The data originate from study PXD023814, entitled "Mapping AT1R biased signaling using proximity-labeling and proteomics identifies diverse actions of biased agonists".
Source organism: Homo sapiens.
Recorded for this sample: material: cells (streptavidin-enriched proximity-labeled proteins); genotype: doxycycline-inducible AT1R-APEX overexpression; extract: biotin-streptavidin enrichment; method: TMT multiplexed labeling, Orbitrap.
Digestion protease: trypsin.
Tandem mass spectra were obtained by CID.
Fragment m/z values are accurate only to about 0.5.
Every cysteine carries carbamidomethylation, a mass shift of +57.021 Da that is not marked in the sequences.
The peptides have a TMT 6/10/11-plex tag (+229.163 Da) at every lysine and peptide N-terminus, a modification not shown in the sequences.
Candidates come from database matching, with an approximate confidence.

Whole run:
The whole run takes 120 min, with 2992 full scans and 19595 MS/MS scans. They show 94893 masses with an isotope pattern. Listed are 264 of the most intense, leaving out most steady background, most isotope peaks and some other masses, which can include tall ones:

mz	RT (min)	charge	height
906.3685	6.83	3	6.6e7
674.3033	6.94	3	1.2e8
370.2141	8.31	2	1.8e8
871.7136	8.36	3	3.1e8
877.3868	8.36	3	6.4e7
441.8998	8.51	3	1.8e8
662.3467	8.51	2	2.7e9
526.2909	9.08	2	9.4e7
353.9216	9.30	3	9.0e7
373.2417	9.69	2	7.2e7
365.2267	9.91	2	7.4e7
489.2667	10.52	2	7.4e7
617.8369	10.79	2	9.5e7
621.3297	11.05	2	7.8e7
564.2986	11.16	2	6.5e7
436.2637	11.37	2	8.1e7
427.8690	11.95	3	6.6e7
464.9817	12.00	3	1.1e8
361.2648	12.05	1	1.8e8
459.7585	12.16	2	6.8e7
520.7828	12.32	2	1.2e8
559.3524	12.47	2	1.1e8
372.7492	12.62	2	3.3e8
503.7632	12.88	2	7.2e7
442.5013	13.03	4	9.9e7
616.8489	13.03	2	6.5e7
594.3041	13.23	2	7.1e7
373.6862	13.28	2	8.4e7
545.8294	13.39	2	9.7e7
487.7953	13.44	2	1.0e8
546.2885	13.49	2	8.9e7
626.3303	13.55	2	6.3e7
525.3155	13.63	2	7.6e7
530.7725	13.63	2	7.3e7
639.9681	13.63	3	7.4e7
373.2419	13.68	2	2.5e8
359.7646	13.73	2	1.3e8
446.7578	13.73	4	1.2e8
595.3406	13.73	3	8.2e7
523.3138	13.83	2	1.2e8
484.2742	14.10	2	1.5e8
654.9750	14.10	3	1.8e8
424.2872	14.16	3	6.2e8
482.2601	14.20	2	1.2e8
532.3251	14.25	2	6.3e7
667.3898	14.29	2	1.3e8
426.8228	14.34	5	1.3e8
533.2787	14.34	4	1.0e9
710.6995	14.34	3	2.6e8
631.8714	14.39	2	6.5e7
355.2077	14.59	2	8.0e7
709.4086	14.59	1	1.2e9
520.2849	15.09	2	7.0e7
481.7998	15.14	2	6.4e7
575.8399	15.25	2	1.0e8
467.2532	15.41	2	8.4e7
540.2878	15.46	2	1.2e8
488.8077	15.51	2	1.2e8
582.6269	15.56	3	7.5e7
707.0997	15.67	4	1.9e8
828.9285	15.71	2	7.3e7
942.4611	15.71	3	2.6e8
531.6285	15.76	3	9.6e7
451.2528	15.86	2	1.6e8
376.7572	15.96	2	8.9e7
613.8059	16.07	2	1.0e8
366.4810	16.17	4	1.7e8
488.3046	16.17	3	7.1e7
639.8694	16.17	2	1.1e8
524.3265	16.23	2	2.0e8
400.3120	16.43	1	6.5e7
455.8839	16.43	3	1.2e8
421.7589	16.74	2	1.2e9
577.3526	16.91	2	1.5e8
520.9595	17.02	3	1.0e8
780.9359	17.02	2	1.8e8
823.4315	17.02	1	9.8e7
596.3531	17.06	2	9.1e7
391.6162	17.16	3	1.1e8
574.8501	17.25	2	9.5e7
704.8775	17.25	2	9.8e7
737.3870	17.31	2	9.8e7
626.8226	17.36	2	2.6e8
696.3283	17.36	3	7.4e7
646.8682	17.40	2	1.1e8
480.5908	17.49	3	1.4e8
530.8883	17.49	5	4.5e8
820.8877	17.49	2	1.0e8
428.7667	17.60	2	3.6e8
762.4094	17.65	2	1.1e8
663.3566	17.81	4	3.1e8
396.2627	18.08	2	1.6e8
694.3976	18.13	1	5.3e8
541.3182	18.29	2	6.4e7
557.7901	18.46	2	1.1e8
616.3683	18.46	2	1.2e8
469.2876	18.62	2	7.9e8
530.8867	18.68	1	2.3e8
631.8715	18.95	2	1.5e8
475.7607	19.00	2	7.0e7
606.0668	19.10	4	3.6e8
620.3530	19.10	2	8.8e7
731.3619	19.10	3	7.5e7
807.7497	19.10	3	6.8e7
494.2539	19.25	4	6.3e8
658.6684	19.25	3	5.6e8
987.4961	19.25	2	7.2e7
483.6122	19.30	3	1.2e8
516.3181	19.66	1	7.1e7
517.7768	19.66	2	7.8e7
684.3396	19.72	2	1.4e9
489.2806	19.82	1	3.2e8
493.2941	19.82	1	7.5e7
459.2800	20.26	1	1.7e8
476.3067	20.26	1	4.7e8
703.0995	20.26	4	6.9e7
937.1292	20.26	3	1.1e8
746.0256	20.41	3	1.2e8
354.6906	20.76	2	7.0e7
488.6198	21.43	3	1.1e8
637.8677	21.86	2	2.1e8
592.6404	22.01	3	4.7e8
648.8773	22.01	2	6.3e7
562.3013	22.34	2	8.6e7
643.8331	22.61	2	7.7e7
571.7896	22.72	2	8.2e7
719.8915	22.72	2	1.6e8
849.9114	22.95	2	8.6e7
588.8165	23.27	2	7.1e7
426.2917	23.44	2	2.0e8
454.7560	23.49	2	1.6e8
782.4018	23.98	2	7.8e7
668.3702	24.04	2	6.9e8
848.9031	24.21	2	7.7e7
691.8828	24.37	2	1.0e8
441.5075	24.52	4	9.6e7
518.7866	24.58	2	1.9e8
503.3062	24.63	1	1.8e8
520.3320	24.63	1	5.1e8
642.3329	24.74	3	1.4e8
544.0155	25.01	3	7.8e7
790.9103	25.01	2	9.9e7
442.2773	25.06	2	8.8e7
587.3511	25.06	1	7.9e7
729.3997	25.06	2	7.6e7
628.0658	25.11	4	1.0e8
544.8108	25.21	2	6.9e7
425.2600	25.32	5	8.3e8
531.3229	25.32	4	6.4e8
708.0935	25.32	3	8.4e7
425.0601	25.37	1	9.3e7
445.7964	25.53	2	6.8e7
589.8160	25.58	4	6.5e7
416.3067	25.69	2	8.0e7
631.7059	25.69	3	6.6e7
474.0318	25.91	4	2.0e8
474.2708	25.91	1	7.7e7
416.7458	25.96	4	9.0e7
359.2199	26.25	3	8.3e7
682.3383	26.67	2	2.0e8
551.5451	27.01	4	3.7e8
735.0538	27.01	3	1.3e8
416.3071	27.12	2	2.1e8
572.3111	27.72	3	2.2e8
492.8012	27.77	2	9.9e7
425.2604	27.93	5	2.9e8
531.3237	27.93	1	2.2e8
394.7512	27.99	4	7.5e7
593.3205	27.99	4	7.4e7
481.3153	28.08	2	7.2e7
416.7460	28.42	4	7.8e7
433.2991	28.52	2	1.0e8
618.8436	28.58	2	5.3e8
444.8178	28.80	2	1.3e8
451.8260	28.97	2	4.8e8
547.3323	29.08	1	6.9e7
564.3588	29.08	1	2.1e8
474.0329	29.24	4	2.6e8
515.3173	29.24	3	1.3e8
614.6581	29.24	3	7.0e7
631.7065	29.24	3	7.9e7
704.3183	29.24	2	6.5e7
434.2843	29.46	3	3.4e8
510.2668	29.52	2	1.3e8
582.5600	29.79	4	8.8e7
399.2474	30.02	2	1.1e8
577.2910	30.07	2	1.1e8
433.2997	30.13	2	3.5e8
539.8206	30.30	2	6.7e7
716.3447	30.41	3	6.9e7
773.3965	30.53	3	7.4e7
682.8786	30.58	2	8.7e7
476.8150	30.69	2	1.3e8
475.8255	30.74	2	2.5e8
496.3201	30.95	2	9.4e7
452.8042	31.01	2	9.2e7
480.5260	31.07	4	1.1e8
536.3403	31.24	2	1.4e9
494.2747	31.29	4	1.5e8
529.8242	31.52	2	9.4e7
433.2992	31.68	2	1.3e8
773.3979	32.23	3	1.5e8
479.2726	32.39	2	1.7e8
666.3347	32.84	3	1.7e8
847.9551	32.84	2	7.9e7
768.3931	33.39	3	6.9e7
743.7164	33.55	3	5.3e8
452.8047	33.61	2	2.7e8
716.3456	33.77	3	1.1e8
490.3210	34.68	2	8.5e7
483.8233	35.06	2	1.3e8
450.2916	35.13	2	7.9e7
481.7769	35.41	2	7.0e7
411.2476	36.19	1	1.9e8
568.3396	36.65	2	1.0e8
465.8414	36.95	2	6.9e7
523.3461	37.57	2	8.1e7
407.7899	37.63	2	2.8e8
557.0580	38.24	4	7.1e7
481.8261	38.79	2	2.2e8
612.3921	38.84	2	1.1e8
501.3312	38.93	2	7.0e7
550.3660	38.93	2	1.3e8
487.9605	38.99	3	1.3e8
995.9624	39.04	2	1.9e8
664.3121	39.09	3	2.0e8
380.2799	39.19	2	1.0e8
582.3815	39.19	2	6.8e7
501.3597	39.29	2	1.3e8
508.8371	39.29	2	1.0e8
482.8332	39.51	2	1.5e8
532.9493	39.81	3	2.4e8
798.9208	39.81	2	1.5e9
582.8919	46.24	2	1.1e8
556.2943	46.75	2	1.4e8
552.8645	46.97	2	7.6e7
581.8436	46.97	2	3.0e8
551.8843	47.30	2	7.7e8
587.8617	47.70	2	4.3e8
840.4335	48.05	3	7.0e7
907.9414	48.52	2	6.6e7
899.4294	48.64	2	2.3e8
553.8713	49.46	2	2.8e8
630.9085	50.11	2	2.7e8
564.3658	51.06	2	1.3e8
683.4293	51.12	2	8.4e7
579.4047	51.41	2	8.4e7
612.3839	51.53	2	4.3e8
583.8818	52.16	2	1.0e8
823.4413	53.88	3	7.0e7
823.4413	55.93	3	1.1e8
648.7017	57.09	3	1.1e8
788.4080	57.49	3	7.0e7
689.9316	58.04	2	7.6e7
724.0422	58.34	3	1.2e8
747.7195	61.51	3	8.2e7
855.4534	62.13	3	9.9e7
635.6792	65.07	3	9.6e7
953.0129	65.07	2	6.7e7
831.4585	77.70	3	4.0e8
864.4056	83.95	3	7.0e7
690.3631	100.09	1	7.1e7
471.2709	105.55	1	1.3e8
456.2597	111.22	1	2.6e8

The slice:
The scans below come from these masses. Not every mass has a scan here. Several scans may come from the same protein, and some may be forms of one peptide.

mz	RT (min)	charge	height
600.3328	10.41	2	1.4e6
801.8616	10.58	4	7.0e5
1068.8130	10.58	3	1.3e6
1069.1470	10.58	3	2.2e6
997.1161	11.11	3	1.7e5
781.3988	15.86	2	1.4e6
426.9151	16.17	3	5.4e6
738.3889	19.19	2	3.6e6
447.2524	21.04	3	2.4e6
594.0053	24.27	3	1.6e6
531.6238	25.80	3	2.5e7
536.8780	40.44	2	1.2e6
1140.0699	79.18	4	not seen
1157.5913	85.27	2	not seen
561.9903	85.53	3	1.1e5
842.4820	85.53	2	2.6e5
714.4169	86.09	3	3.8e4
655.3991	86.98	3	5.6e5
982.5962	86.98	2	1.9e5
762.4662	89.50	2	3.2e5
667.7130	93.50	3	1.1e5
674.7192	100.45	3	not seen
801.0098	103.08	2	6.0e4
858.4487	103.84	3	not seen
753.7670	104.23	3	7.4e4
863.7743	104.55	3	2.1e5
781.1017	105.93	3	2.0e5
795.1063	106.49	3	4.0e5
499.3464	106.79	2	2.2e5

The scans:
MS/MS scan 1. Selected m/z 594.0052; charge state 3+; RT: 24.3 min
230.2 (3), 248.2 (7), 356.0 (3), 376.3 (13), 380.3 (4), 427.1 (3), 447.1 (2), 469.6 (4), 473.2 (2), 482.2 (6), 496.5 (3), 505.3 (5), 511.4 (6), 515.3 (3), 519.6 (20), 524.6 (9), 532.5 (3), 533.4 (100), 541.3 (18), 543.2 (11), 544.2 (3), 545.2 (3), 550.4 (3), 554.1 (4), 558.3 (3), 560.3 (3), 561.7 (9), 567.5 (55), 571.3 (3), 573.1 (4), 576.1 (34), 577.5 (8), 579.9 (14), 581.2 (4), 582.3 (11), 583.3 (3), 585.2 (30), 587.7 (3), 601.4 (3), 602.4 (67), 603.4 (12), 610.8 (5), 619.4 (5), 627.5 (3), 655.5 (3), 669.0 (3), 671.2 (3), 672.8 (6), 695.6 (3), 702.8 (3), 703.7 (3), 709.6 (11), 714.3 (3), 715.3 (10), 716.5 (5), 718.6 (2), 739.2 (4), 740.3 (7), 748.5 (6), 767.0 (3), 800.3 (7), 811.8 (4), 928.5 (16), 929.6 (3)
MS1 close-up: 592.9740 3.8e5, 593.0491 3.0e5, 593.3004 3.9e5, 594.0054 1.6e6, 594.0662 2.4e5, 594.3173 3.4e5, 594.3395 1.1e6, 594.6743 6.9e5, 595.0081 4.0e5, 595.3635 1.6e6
Leading candidate: VVDQEQHLPEK
Est. probability: 99%
Could also be: none found
Interpreted peaks: y1 at 376.3, y2 at 505.3, a3 at 515.3, b7-H2O++ or b7-NH3++ at 524.6, b7++ at 533.4, b3 at 543.2, b3 M+1 at 544.2, y3-NH3 at 585.2, y3 at 602.4, y3 M+1 at 603.4, y8++ at 619.4, b4 at 671.2, b10++ at 702.8, y4 at 715.3, y4 M+1 at 716.5, b5 at 800.3, b6 at 928.5, b6 M+1 at 929.6

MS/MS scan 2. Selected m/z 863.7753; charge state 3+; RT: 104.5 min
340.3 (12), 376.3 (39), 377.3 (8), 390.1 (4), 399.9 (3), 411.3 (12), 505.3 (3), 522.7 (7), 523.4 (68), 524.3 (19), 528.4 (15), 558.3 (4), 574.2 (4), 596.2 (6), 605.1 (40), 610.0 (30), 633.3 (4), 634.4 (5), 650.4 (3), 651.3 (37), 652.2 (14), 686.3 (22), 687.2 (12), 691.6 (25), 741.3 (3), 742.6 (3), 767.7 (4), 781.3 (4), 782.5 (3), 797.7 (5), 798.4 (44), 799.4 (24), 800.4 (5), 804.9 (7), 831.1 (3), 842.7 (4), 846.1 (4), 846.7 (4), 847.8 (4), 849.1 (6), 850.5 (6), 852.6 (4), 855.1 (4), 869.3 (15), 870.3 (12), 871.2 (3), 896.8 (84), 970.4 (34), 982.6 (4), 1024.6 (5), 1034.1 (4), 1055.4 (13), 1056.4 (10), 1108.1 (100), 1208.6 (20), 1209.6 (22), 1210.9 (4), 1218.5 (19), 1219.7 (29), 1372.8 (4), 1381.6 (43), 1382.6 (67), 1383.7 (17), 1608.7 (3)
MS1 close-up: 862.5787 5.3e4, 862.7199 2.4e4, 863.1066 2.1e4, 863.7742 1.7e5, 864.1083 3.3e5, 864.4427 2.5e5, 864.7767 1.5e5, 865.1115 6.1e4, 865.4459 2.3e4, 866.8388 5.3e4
Leading candidate: FGCFQWYYPELAFQFK
Est. probability: 99%
Could also be: none found
Interpreted peaks: y1 at 376.3, y1 M+1 at 377.3, y2-H2O at 505.3, y2 at 523.4, y2 M+1 at 524.3, b6++ at 528.4, y8++ at 605.1, y3-H2O at 633.3, y3-NH3 at 634.4, y3 at 651.3, y3 M+1 at 652.2, y9++ at 686.3, b8++ at 691.6, b4 at 741.3, y10++ at 767.7, y4-NH3 at 781.3, y4 at 798.4, y4 M+1 at 799.4, b5 at 869.3, b12++ at 896.8, b13++ at 970.4, y6 at 982.6, b14++ at 1034.1, b6 at 1055.4, b6 M+1 at 1056.4, y8 at 1208.6, b7 at 1218.5, b8 at 1381.6

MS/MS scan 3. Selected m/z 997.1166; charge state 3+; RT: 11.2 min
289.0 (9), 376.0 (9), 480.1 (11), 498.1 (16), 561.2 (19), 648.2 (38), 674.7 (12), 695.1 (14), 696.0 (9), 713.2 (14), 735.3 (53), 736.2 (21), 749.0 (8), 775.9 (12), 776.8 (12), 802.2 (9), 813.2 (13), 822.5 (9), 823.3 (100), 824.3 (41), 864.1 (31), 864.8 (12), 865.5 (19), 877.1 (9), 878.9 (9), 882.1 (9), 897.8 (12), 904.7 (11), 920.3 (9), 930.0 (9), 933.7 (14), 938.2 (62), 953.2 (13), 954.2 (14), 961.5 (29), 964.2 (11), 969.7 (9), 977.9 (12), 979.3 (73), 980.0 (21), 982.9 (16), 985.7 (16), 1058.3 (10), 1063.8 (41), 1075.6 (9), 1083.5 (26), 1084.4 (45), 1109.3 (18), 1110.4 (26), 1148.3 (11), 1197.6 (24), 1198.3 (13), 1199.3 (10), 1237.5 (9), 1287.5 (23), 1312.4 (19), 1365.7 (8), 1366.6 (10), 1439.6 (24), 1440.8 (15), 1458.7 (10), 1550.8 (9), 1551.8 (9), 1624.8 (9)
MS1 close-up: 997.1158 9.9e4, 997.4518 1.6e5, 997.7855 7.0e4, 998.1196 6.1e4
Leading candidate: SYSQQPYNNQGQQQNMESSGSQGGR
Est. probability: 99%
Could also be: none found
Interpreted peaks: y3 at 289.0, b2 at 480.1, y6 at 561.2, y7 at 648.2, y8 at 735.3, y8 M+1 at 736.2, y15++ at 775.9, b12++ at 813.2, b5 at 823.3, b5 M+1 at 824.3, y9 at 864.1, b13++ at 877.1, b6 at 920.3, y18++ at 954.2, b16++ at 1063.8, b7 at 1083.5, y20++ at 1084.4, y11 at 1109.3, y21++ at 1148.3, b8 at 1197.6, y12 at 1237.5, b21++ at 1287.5, y13 at 1365.7, b10 at 1439.6, b10 M+1 at 1440.8, b12 at 1624.8

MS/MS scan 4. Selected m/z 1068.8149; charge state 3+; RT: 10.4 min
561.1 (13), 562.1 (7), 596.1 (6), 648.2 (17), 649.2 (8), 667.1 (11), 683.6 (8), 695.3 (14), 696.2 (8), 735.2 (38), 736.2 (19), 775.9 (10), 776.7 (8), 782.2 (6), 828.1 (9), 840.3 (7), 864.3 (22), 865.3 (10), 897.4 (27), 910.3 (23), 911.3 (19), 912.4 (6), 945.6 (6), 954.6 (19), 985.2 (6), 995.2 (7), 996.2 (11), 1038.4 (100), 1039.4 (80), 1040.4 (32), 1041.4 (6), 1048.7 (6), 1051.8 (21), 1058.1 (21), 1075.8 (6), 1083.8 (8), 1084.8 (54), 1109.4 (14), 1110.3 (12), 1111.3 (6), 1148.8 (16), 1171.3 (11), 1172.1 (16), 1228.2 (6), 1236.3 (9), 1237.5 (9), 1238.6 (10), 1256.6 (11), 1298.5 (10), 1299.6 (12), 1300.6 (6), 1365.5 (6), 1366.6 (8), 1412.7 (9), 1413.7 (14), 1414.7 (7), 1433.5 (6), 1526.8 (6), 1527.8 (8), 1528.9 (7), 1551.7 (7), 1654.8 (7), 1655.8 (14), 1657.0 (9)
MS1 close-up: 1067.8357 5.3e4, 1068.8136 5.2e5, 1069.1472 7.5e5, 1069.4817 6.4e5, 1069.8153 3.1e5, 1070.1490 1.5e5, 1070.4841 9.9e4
Against scan 3, this peptide measures about 215.09 Da heavier. Recurring here: scan 3's y6, y7, y8, y9, y11, y12, y13 and y15++. Moved by the same mass: scan 3's b2 to 695.3 (b4 here), b5 to 1038.4 (b7 here), b7 to 1298.5 (b9 here), b8 to 1412.7 (b10 here), b10 to 1654.8 (b12 here).
Leading candidate: QSSYSQQPYNNQGQQQNMESSGSQGGR
Est. probability: 99%
Could also be: none found
Interpreted peaks: y6 at 561.1, y7 at 648.2, y7 M+1 at 649.2, b4 at 695.3, b4 M+1 at 696.2, y8 at 735.2, y8 M+1 at 736.2, y15++ at 775.9, b5 at 782.2, y16++ at 840.3, y9 at 864.3, y9 M+1 at 865.3, b6 at 910.3, b7 at 1038.4, b7 M+1 at 1039.4, b16++ at 1048.7, y20++ at 1083.8, y11 at 1109.4, y11 M+1 at 1110.3, b18++ at 1171.3, y12 at 1237.5, b9 at 1298.5, y13 at 1365.5, b10 at 1412.7, b12 at 1654.8

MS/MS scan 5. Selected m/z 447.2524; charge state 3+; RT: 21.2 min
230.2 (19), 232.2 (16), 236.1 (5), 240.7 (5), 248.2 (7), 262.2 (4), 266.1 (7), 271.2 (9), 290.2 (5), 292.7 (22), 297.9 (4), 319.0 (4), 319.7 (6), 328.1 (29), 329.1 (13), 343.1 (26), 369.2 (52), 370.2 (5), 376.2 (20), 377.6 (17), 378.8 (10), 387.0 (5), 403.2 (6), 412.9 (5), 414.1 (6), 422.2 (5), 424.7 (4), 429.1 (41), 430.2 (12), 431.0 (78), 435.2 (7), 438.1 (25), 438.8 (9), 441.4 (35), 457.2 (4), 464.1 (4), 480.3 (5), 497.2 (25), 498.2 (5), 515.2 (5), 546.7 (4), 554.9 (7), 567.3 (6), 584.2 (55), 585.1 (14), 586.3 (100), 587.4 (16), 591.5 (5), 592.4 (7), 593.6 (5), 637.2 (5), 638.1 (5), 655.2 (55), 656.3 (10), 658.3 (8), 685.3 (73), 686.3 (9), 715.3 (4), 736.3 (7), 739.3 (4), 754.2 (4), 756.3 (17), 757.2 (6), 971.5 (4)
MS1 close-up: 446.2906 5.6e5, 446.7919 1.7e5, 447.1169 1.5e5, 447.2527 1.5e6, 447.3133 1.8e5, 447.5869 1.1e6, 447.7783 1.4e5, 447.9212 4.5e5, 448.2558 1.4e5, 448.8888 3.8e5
Leading candidate: VWAVASQHGR
Est. probability: 99%
Could also be: none found
Interpreted peaks: y2 at 232.2, y5++ at 292.7, y6++ at 328.1, y3 at 369.2, y3 M+1 at 370.2, y7++ at 377.6, b6++ at 422.2, prec-H2O+++ at 441.4, y4 at 497.2, y4 M+1 at 498.2, b2 at 515.2, b8++ at 554.9, y5 at 584.2, y5 M+1 at 585.1, b3 at 586.3, b3 M+1 at 587.4, y6 at 655.2, y6 M+1 at 656.3, b4 at 685.3, b4 M+1 at 686.3, y7 at 754.2, b5 at 756.3, b5 M+1 at 757.2, b7 at 971.5

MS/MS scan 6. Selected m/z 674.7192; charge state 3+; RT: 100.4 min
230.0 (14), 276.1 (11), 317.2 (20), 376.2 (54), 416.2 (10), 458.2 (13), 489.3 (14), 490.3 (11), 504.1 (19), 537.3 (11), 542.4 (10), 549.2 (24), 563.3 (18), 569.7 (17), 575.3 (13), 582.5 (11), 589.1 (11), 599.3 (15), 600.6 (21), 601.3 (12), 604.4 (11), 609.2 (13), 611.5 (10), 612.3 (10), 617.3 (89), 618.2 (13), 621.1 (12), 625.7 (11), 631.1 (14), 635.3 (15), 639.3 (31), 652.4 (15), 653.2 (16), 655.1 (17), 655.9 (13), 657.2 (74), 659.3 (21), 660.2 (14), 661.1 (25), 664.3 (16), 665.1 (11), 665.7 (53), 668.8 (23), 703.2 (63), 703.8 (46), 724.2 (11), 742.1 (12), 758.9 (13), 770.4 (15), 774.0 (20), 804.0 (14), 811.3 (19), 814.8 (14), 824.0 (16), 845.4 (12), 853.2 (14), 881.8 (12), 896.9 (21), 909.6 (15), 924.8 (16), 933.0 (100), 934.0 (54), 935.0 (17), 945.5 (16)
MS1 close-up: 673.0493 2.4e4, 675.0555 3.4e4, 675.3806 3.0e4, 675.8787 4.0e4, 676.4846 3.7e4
Leading candidate: SVFIIFFQGDQLK and a sodium ion in place of a proton (+21.982 Da), position not fixed by the fragments
Est. probability: 90%
Could also be: none found
Interpreted peaks: b1 at 317.2, y1 at 376.2, b2 at 416.2, y2 at 489.3, b7++ at 542.4, b3 at 563.3, y3-H2O at 599.3, y3 at 617.3, y3 M+1 at 618.2, prec-H2O+++ at 668.8, b10++ at 703.2, y11++ at 804.0, y5 at 811.3, b12++ at 824.0

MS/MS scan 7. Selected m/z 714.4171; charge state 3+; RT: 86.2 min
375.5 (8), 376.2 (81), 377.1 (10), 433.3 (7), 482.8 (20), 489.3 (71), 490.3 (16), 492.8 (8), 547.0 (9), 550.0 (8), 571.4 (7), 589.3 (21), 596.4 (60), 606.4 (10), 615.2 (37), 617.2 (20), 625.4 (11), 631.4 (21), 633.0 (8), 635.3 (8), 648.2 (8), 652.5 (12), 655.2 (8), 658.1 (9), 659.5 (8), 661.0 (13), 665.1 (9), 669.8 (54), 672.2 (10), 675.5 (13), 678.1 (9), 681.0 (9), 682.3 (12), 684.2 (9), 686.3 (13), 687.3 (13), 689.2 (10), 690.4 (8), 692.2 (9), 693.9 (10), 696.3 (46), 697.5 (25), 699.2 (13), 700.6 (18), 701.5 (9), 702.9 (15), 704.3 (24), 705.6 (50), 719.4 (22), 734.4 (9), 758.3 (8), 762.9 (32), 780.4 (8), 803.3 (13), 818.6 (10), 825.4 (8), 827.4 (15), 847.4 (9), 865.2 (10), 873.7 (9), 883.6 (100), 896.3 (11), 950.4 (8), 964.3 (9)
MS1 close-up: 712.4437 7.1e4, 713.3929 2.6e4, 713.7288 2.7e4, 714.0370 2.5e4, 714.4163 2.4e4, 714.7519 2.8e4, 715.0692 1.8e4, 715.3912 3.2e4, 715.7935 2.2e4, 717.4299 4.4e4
Leading candidate: GYTTAAAVQVFVSQLK
Est. probability: 99%
Could also be: none found
Interpreted peaks: y1 at 376.2, y1 M+1 at 377.1, b8++ at 482.8, y2 at 489.3, y2 M+1 at 490.3, y8++ at 589.3, b10++ at 596.4, y3 at 617.2, b11++ at 669.8, y4-H2O at 686.3, y4-NH3 at 687.3, y4 at 704.3, b12++ at 719.4, b13++ at 762.9, y5 at 803.3, b15++ at 883.6, y6 at 950.4

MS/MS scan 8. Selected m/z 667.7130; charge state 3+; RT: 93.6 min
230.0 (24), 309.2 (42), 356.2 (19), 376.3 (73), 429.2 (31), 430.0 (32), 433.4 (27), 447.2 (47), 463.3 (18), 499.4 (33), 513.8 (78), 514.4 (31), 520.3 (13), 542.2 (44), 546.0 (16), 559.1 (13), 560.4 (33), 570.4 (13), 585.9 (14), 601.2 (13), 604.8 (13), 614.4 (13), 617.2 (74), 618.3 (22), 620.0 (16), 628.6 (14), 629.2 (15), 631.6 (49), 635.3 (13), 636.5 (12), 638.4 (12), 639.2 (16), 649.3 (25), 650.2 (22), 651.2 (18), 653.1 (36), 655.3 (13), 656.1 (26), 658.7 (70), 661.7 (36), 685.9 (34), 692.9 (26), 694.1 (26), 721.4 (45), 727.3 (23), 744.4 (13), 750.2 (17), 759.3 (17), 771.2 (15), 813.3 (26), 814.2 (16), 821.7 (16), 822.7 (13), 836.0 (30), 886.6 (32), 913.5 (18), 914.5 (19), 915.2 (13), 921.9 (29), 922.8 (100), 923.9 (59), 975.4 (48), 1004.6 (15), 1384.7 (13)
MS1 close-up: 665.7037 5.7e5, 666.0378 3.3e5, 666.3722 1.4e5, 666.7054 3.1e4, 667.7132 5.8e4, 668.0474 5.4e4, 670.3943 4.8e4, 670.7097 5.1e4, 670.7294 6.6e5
Leading candidate: no reliable match

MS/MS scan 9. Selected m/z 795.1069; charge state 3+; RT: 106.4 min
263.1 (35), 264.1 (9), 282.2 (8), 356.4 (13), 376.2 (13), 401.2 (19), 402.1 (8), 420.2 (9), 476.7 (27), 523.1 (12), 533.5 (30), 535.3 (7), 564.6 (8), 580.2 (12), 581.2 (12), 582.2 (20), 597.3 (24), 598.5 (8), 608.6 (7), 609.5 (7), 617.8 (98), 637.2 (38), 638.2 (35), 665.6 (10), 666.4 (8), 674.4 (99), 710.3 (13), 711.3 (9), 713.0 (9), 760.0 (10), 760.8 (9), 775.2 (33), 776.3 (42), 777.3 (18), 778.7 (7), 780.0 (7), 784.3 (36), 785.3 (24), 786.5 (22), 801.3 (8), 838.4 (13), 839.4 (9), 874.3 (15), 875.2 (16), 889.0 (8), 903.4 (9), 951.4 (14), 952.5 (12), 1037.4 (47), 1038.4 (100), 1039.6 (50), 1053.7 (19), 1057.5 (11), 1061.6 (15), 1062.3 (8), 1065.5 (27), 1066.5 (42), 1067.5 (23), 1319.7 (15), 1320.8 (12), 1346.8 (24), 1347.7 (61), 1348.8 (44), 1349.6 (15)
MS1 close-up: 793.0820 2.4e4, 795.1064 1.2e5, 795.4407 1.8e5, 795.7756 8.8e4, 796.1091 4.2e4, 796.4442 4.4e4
Leading candidate: GNPVLQLNPALPGVFGGPYPF
Est. probability: 99%
Could also be: none found
Interpreted peaks: y2 at 263.1, b2 at 401.2, y4 at 523.1, y5 at 580.2, b4 at 597.3, b10++ at 617.8, y6 at 637.2, b5 at 710.3, y7 at 784.3, b6 at 838.4, b15++ at 874.3, b7 at 951.4, y10 at 1037.4, b8 at 1065.5, b11 at 1346.8

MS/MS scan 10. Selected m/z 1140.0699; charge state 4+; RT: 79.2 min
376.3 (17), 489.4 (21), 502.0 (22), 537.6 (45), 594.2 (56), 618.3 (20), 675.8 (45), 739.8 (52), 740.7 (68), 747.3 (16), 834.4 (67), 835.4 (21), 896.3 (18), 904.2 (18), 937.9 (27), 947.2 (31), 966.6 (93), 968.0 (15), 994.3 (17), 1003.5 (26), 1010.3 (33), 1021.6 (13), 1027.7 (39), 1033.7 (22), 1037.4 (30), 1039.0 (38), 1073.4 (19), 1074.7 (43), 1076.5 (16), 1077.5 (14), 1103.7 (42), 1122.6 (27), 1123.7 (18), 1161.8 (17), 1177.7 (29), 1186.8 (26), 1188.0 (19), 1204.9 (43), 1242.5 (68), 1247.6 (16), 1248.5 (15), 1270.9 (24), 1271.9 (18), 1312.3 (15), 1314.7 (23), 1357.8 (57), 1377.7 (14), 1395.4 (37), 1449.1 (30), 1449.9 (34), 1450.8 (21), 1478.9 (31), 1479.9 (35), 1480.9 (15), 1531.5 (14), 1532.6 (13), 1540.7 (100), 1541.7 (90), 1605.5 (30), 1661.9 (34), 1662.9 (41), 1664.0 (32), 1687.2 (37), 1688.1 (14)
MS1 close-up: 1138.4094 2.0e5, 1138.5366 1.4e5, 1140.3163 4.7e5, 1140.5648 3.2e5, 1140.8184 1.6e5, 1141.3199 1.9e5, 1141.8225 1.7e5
Leading candidate: RFEIINAIYEPTEEECEWKPDEEDEISEELK
Est. probability: 99%
Could also be: none found
Interpreted peaks: y1 at 376.3, y2 at 489.4, b6++ at 502.0, b7++ at 537.6, b8++ at 594.2, y3 at 618.3, b9++ at 675.8, b10++ at 739.8, y4 at 747.3, y5 at 834.4, y5 M+1 at 835.4, b14++ at 968.0, y13++ at 1010.3, b7 at 1073.4, y7 at 1076.5, y7 M+1 at 1077.5, b8 at 1186.8, y16++ at 1247.6, y17++ at 1312.3, b19++ at 1449.1, y10 at 1449.9, y10 M+1 at 1450.8, b10 at 1478.9, b10 M+1 at 1479.9, y21-H2O++ at 1531.5, y12 at 1661.9, y12 M+1 at 1662.9

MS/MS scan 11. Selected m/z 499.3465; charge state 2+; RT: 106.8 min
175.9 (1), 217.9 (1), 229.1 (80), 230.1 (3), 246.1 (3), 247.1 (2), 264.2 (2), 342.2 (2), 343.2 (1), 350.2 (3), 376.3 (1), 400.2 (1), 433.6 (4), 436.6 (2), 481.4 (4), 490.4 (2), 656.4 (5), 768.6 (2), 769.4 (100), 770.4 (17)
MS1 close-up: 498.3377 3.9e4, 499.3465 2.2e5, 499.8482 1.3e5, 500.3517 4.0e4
Leading candidate: IISIIPL
Est. probability: 75%
Could also be: LLSLLPL (prob. 15%)
The sequence fits with Ile and with Leu.
Interpreted peaks, taking the likeliest candidate: y2 at 229.1, y3 at 342.2, b4 at 656.4, b5 at 769.4, b5 M+1 at 770.4

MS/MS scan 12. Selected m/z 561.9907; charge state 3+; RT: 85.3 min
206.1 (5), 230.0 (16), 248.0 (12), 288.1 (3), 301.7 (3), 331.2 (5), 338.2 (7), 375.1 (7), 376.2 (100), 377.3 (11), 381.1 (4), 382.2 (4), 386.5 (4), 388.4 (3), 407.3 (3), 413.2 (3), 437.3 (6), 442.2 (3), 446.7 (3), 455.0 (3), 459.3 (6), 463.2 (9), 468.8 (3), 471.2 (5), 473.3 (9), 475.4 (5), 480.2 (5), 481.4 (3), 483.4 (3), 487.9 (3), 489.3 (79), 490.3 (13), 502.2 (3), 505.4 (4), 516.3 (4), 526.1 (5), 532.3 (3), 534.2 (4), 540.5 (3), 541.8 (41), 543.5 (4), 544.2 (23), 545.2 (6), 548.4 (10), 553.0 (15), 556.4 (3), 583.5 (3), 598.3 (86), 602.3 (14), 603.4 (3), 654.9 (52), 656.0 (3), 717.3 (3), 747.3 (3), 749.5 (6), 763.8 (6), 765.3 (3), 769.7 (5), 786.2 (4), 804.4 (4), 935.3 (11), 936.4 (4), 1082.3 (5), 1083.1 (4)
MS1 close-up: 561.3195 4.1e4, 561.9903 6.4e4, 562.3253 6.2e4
Leading candidate: MENLSMFLIK
Est. probability: 99%
Could also be: none found
Interpreted peaks: y1 at 376.2, y1 M+1 at 377.3, y2 at 489.3, b7++ at 541.8, b8++ or y8++ at 598.3, y3 at 602.3, y3 M+1 at 603.4, b9++ at 654.9, b4 at 717.3, y4 at 749.5, b5 at 804.4, b6 at 935.3, b6 M+1 at 936.4, b7 at 1082.3

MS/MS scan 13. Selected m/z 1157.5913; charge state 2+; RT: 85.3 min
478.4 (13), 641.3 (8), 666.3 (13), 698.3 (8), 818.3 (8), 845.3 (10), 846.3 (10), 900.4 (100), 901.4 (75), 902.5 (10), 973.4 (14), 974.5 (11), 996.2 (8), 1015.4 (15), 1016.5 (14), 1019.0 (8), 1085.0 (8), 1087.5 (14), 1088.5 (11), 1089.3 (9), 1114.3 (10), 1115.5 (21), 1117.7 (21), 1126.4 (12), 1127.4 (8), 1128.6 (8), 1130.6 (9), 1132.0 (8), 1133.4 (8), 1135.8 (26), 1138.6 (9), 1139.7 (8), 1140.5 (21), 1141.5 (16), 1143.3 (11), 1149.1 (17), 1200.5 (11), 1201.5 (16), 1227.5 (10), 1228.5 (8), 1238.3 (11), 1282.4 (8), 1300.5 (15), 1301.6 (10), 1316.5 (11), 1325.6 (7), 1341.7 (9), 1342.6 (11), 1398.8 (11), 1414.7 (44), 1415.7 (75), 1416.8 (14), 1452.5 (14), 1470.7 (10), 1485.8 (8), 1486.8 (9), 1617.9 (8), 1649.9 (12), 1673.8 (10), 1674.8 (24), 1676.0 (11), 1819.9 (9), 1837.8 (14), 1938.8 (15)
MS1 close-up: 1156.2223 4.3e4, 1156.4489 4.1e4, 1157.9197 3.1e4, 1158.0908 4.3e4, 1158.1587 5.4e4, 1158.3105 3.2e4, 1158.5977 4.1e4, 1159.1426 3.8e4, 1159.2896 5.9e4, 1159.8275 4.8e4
Leading candidate: FTYGFQNIVDAYGIGTYR
Est. probability: 99%
Could also be: none found
Interpreted peaks: b3 at 641.3, y6 at 666.3, b4 at 698.3, b5 at 845.3, y8 at 900.4, b6 at 973.4, b6 M+1 at 974.5, y9 at 1015.4, b7 at 1087.5, b7 M+1 at 1088.5, b8 at 1200.5, y11 at 1227.5, y11 M+1 at 1228.5, y12 at 1341.7, b10 at 1414.7, b11 at 1485.8, y15 at 1673.8

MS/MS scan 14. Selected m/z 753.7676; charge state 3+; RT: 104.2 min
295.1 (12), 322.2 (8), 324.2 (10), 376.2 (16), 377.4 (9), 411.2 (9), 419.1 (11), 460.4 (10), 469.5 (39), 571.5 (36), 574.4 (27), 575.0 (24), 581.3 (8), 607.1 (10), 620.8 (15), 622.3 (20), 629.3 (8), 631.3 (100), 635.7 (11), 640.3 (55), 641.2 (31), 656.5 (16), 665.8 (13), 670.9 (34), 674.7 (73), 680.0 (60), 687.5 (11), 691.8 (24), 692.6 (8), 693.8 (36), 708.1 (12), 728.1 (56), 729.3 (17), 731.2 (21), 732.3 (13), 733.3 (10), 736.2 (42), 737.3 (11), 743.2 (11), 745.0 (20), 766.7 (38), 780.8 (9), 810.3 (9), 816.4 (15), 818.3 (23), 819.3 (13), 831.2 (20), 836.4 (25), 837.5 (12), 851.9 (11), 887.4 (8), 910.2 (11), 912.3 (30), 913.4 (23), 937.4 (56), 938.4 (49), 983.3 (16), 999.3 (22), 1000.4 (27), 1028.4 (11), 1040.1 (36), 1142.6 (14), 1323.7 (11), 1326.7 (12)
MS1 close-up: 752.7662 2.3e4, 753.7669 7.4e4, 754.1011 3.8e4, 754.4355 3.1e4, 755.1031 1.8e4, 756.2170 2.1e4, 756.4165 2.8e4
Leading candidate: TPVLPVTPILSPSFSAQLY
Est. probability: 99%
Could also be: none found
Interpreted peaks: y2 at 295.1, b9++ at 574.4, y5 at 581.3, b10++ at 631.3, b4 at 640.3, b11++ at 674.7, y6 at 728.1, y6 M+1 at 729.3, b13++ at 766.7, b6 at 836.4, b6 M+1 at 837.5, y8 at 912.3, b7 at 937.4, b17++ at 983.3, y9 at 999.3, b18++ at 1040.1

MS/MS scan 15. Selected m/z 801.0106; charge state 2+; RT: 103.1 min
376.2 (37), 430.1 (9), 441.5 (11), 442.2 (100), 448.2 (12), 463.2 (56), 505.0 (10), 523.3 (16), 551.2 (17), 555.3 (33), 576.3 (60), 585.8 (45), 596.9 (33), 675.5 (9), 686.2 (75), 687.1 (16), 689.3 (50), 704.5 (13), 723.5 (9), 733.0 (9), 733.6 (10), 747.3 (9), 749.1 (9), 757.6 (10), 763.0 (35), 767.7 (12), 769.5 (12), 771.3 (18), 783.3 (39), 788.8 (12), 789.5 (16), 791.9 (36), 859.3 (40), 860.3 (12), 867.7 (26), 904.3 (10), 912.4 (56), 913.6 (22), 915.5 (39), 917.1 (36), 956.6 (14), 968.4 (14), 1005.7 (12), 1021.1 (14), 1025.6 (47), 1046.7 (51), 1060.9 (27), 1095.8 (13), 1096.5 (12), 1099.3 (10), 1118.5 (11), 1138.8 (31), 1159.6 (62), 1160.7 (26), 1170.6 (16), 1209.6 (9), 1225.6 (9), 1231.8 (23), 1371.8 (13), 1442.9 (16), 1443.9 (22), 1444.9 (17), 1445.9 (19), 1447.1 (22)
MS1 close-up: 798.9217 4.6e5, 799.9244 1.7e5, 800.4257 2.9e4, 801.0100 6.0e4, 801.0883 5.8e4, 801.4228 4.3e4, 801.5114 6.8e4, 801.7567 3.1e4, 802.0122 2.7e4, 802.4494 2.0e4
Leading candidate: PDIMIILLSK
Est. probability: 99%
Could also be: none found
Interpreted peaks: y1 at 376.2, b2 at 442.2, y2 at 463.2, b3 at 555.3, y3 at 576.3, b4 at 686.2, b4 M+1 at 687.1, y4 at 689.3, prec-H2O++ at 791.9, b6 at 912.4, y6 at 915.5, b7 at 1025.6, y7 at 1046.7, b8 at 1138.8, y8 at 1159.6, y8 M+1 at 1160.7, b9 at 1225.6

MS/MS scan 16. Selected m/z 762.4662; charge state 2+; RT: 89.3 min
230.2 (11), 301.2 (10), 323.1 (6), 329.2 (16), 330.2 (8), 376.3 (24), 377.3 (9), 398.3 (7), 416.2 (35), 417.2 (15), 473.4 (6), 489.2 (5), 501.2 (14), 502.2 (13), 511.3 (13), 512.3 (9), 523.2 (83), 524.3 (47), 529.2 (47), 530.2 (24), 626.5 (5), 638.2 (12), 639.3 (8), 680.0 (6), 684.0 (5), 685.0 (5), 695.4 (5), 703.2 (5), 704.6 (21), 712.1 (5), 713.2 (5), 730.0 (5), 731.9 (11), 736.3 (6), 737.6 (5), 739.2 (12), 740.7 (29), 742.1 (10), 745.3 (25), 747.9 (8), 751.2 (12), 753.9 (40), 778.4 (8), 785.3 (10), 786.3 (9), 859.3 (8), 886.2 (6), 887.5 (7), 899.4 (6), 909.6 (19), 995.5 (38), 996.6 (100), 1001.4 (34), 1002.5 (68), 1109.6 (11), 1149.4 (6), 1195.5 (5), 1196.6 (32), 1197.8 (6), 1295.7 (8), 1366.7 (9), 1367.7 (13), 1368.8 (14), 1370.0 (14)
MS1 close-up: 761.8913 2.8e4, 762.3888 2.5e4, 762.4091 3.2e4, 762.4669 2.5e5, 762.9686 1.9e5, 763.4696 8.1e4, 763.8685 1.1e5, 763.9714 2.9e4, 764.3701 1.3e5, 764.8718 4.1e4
Leading candidate: VSLPLFDFK
Est. probability: 99%
Could also be: none found
Interpreted peaks: a1 at 301.2, b1 at 329.2, y1 at 376.3, b2-H2O at 398.3, b2 at 416.2, y6-H2O++ at 489.2, a3 at 501.2, b3-H2O at 511.3, y2 at 523.2, b3 at 529.2, b4 at 626.5, y3 at 638.2, b5 at 739.2, y4 at 785.3, y6 at 995.5, b7 at 1001.4, y8 at 1195.5

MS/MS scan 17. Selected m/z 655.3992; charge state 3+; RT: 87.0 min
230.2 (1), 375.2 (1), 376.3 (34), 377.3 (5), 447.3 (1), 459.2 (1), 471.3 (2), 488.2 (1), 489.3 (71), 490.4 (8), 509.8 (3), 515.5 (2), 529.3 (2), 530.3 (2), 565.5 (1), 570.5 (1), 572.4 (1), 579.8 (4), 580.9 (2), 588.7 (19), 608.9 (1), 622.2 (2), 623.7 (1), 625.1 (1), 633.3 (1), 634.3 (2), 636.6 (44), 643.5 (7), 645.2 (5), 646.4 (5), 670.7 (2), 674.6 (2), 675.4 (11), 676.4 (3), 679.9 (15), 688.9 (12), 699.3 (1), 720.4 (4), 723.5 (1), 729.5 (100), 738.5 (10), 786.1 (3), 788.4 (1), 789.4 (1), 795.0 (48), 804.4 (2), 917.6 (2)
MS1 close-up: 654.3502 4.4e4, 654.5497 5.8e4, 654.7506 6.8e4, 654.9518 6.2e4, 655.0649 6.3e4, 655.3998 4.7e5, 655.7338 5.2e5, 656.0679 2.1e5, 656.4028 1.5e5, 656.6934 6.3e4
Leading candidate: FPSGSVLTGTLSVLK
Est. probability: 99%
Could also be: none found
Interpreted peaks: y1 at 376.3, b1 at 377.3, y2 at 489.3, y2 M+1 at 490.4, b8++ at 509.8, y8-H2O++ at 515.5, b10-H2O++ at 579.8, b10++ at 588.7, b11-H2O++ at 636.6, b11++ at 645.2, y4 at 675.4, y4 M+1 at 676.4, b12-H2O++ at 679.9, b12++ at 688.9, b13-H2O++ at 729.5, b13++ at 738.5, b7 at 917.6

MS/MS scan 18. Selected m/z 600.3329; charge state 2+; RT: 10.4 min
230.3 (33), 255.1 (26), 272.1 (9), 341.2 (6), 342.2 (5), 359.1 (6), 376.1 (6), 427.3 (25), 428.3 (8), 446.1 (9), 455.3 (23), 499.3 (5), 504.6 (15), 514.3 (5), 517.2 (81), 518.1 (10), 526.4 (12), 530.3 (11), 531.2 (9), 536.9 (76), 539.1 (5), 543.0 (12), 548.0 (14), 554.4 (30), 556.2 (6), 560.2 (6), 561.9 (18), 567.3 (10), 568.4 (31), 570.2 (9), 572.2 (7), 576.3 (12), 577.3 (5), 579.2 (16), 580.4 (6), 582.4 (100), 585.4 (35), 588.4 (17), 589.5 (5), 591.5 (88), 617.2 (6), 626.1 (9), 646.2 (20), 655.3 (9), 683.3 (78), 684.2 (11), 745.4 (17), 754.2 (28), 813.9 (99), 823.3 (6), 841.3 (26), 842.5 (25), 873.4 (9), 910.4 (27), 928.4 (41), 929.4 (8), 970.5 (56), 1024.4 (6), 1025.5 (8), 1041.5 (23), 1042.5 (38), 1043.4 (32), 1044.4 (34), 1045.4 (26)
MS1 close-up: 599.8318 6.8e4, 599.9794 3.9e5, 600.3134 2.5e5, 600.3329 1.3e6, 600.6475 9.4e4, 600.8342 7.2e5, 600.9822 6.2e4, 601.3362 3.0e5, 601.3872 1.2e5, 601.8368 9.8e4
Leading candidate: PQVEASSPR
Est. probability: 99%
Could also be: none found
Interpreted peaks: y2-NH3 at 255.1, y2 at 272.1, y3-H2O at 341.2, y3 at 359.1, a2 at 427.3, y4 at 446.1, b2 at 455.3, y5-H2O at 499.3, y5 at 517.2, y5 M+1 at 518.1, a3 at 526.4, b3 at 554.4, prec-H2O++ at 591.5, y6 at 646.2, a4 at 655.3, b4 at 683.3, b4 M+1 at 684.2, y7 at 745.4, b5 at 754.2, b6-H2O at 823.3, b6 at 841.3, y8 at 873.4, b7-H2O at 910.4, b7 at 928.4, b7 M+1 at 929.4, b8 at 1025.5

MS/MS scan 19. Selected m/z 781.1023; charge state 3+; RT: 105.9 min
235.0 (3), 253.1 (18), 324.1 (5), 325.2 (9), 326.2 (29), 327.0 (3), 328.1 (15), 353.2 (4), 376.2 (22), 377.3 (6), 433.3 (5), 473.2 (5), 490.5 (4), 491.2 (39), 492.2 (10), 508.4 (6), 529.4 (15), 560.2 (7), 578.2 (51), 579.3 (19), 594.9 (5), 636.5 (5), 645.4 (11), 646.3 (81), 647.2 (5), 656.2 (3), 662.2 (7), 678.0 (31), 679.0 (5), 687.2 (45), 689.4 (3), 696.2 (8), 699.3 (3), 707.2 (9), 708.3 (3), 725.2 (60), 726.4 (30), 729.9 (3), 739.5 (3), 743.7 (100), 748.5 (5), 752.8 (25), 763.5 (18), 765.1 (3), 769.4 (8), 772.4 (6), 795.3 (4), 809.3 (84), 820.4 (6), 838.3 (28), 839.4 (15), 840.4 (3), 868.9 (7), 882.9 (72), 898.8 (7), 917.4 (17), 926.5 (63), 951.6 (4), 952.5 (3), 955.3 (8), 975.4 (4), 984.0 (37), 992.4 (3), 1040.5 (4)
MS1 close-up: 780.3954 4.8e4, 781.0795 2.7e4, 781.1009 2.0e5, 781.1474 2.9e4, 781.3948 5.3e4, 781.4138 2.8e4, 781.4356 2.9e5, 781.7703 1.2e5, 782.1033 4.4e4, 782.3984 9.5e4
Leading candidate: SHLLDYVMTTLLFSDK
Est. probability: 99%
Could also be: none found
Interpreted peaks: y1 at 376.2, y1 M+1 at 377.3, y2-H2O at 473.2, y2 at 491.2, y2 M+1 at 492.2, b7++ at 529.4, y3-H2O at 560.2, y3 at 578.2, y3 M+1 at 579.3, b8++ at 594.9, b9++ at 645.4, b10++ at 696.2, y4-H2O at 707.2, y4 at 725.2, y4 M+1 at 726.4, b11++ at 752.8, b5 at 795.3, b12++ at 809.3, y5-H2O at 820.4, y5 at 838.3, y5 M+1 at 839.4, b13++ at 882.9, b14-H2O++ or b14-NH3++ at 917.4, b14++ at 926.5, y6 at 951.6, b15++ at 984.0

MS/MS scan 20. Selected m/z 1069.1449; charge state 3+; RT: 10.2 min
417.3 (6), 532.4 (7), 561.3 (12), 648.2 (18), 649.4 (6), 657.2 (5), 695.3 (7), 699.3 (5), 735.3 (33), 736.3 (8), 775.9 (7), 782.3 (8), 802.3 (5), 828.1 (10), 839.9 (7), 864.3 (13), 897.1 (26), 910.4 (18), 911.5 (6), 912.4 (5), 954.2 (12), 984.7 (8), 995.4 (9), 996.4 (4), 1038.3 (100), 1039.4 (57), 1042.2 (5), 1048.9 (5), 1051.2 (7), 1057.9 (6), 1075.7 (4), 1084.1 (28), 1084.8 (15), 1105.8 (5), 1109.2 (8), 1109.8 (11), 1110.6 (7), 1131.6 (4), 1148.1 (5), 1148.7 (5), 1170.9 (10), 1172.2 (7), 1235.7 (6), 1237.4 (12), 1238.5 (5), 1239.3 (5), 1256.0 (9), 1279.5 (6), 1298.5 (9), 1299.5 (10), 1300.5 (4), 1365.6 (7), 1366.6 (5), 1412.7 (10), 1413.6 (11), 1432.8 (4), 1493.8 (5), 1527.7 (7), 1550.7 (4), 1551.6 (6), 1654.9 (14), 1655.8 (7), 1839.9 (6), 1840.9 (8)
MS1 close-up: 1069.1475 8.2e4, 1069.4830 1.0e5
Leading candidate: QSSYSQQPYNNQGQQQNMESSGSQGGR at M+1
Est. probability: 75%
Could also be: none found
Interpreted peaks: b3 at 532.4, y6 at 561.3, y7 at 648.2, y7 M+1 at 649.4, b4 at 695.3, y8 at 735.3, y8 M+1 at 736.3, y15++ at 775.9, b5 at 782.3, b12++ at 828.1, y16++ at 839.9, y9 at 864.3, y17++ at 897.1, b6 at 910.4, y18++ at 954.2, y10 at 995.4, y10 M+1 at 996.4, b7 at 1038.3, b7 M+1 at 1039.4, y20++ at 1084.1, y21++ at 1148.1, b18++ at 1170.9, b19++ at 1235.7, y12 at 1237.4, y12 M+1 at 1238.5, y23++ at 1256.0, b9 at 1298.5, y13 at 1365.6, y13 M+1 at 1366.6, b10 at 1412.7, b10 M+1 at 1413.6, y14 at 1493.8, y15 at 1550.7, b12 at 1654.9, b12 M+1 at 1655.8, b14 at 1839.9, b14 M+1 at 1840.9

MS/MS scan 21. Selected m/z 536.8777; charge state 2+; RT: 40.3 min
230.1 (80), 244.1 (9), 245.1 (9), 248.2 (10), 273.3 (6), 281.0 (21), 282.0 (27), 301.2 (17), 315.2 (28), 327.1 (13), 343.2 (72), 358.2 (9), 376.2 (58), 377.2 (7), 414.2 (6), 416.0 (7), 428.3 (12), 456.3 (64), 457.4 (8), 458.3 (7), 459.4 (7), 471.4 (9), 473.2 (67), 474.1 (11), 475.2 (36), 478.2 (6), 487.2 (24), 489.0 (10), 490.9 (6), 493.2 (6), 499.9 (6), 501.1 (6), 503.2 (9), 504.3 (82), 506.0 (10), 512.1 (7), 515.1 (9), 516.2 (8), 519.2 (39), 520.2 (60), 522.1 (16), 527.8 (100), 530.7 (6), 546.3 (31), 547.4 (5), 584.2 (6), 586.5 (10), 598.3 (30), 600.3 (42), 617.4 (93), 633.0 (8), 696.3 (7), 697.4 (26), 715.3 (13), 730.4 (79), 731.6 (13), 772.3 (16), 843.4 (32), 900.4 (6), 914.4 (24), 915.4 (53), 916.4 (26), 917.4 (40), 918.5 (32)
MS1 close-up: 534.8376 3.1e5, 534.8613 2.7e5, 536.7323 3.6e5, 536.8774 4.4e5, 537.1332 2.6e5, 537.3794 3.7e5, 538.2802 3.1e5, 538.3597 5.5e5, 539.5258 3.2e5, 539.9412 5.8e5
Leading candidate: not identified

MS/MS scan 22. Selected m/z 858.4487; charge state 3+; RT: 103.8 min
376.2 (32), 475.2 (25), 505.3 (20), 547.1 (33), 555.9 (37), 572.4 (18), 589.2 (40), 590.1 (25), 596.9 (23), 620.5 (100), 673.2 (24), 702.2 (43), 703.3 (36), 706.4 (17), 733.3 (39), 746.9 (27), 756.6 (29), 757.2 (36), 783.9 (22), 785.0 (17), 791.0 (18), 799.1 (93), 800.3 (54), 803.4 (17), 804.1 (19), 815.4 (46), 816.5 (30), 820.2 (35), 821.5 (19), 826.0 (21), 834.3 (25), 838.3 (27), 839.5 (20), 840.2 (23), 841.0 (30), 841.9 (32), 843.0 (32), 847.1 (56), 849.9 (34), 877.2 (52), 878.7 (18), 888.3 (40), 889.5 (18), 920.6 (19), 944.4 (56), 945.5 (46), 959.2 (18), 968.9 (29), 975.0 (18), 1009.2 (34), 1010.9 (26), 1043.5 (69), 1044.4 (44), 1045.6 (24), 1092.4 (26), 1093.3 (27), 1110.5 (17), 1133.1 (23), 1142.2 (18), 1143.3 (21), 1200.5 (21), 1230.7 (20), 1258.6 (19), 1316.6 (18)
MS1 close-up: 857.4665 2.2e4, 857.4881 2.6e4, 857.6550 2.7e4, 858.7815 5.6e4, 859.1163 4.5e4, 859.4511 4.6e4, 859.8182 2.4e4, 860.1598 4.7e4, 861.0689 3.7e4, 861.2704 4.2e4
Leading candidate: YGFSDPLTFSSVVELINHYR
Est. probability: 99%
Could also be: none found
Interpreted peaks: y3 at 475.2, y4 at 589.2, y5 at 702.2, y6 at 815.4, y6 M+1 at 816.5, y15++ at 888.3, y7 at 944.4, y8 at 1043.5, y8 M+1 at 1044.4, b8-H2O at 1092.4, b8 at 1110.5, b19++ at 1200.5, y11 at 1316.6

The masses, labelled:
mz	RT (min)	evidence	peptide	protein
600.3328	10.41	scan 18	PQVEASSPR	NEK9
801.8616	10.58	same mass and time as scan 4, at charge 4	QSSYSQQPYNNQGQQQNMESSGSQGGR	TAF15
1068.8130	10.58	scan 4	QSSYSQQPYNNQGQQQNMESSGSQGGR	TAF15
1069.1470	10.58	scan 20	QSSYSQQPYNNQGQQQNMESSGSQGGR at M+1 (uncertain)	TAF15, if the peptide is right
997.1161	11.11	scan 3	SYSQQPYNNQGQQQNMESSGSQGGR	TAF15
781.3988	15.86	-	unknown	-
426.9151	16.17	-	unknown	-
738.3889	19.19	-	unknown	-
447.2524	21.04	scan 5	VWAVASQHGR	SLC5A6
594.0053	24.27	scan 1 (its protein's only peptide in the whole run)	VVDQEQHLPEK	VPS13A (rests on one peptide)
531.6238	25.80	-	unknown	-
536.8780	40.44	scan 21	unknown	-
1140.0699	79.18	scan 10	RFEIINAIYEPTEEECEWKPDEEDEISEELK	NAP1L1
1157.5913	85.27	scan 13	FTYGFQNIVDAYGIGTYR	ATP6V0A1
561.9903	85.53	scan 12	MENLSMFLIK	TANC2
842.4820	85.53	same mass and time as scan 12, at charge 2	MENLSMFLIK	TANC2
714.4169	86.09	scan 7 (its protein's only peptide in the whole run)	GYTTAAAVQVFVSQLK	SLC26A6 (rests on one peptide)
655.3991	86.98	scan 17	FPSGSVLTGTLSVLK	TBCE
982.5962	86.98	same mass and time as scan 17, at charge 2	FPSGSVLTGTLSVLK	TBCE
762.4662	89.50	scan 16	VSLPLFDFK	PIK3C2A
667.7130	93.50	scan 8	unknown	-
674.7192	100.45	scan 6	SVFIIFFQGDQLK with a sodium ion in place of a proton (+21.982 Da) (unlocalised)	ATP6V0A1
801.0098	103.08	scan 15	PDIMIILLSK	TANC2
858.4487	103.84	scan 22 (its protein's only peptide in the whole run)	YGFSDPLTFSSVVELINHYR	PIK3R1 (rests on one peptide)
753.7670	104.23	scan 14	TPVLPVTPILSPSFSAQLY	PIK3C2A
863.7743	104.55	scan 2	FGCFQWYYPELAFQFK	RP2
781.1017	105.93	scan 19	SHLLDYVMTTLLFSDK	TRIP13
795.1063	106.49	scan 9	GNPVLQLNPALPGVFGGPYPF	ATP6V0A1
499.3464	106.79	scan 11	IISIIPL (I or L uncertain)	SLC5A6 (or a close relative)

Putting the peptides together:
- Scans 3 and 4: 2 peptides of TATA-binding protein-associated factor 2N (TAF15, Q92804). These scans cover residues 75-101 of its 592 residues. Scan 20 may belong here too.
- Scans 5 and 11: 2 peptides of Sodium-dependent multivitamin transporter (SLC5A6, Q9Y289). These scans cover residues 231-240 and 569-575 of its 635 residues. 1 of the peptides could also come from a close relative.
- Scans 6, 9 and 13: 3 peptides of V-type proton ATPase 116 kDa subunit a 1 (ATP6V0A1, Q93050). These scans cover residues 218-230, 370-387 and 496-516 of its 837 residues.
- Scans 12 and 15: 2 peptides of Protein TANC2 (TANC2, Q9HCD6). These scans cover residues 745-754 and 1237-1246 of its 1990 residues.
- Scans 14 and 16: 2 peptides of Phosphatidylinositol 4-phosphate 3-kinase C2 domain-containing subunit alpha (PIK3C2A, O00443). These scans cover residues 114-132 and 791-799 of its 1686 residues.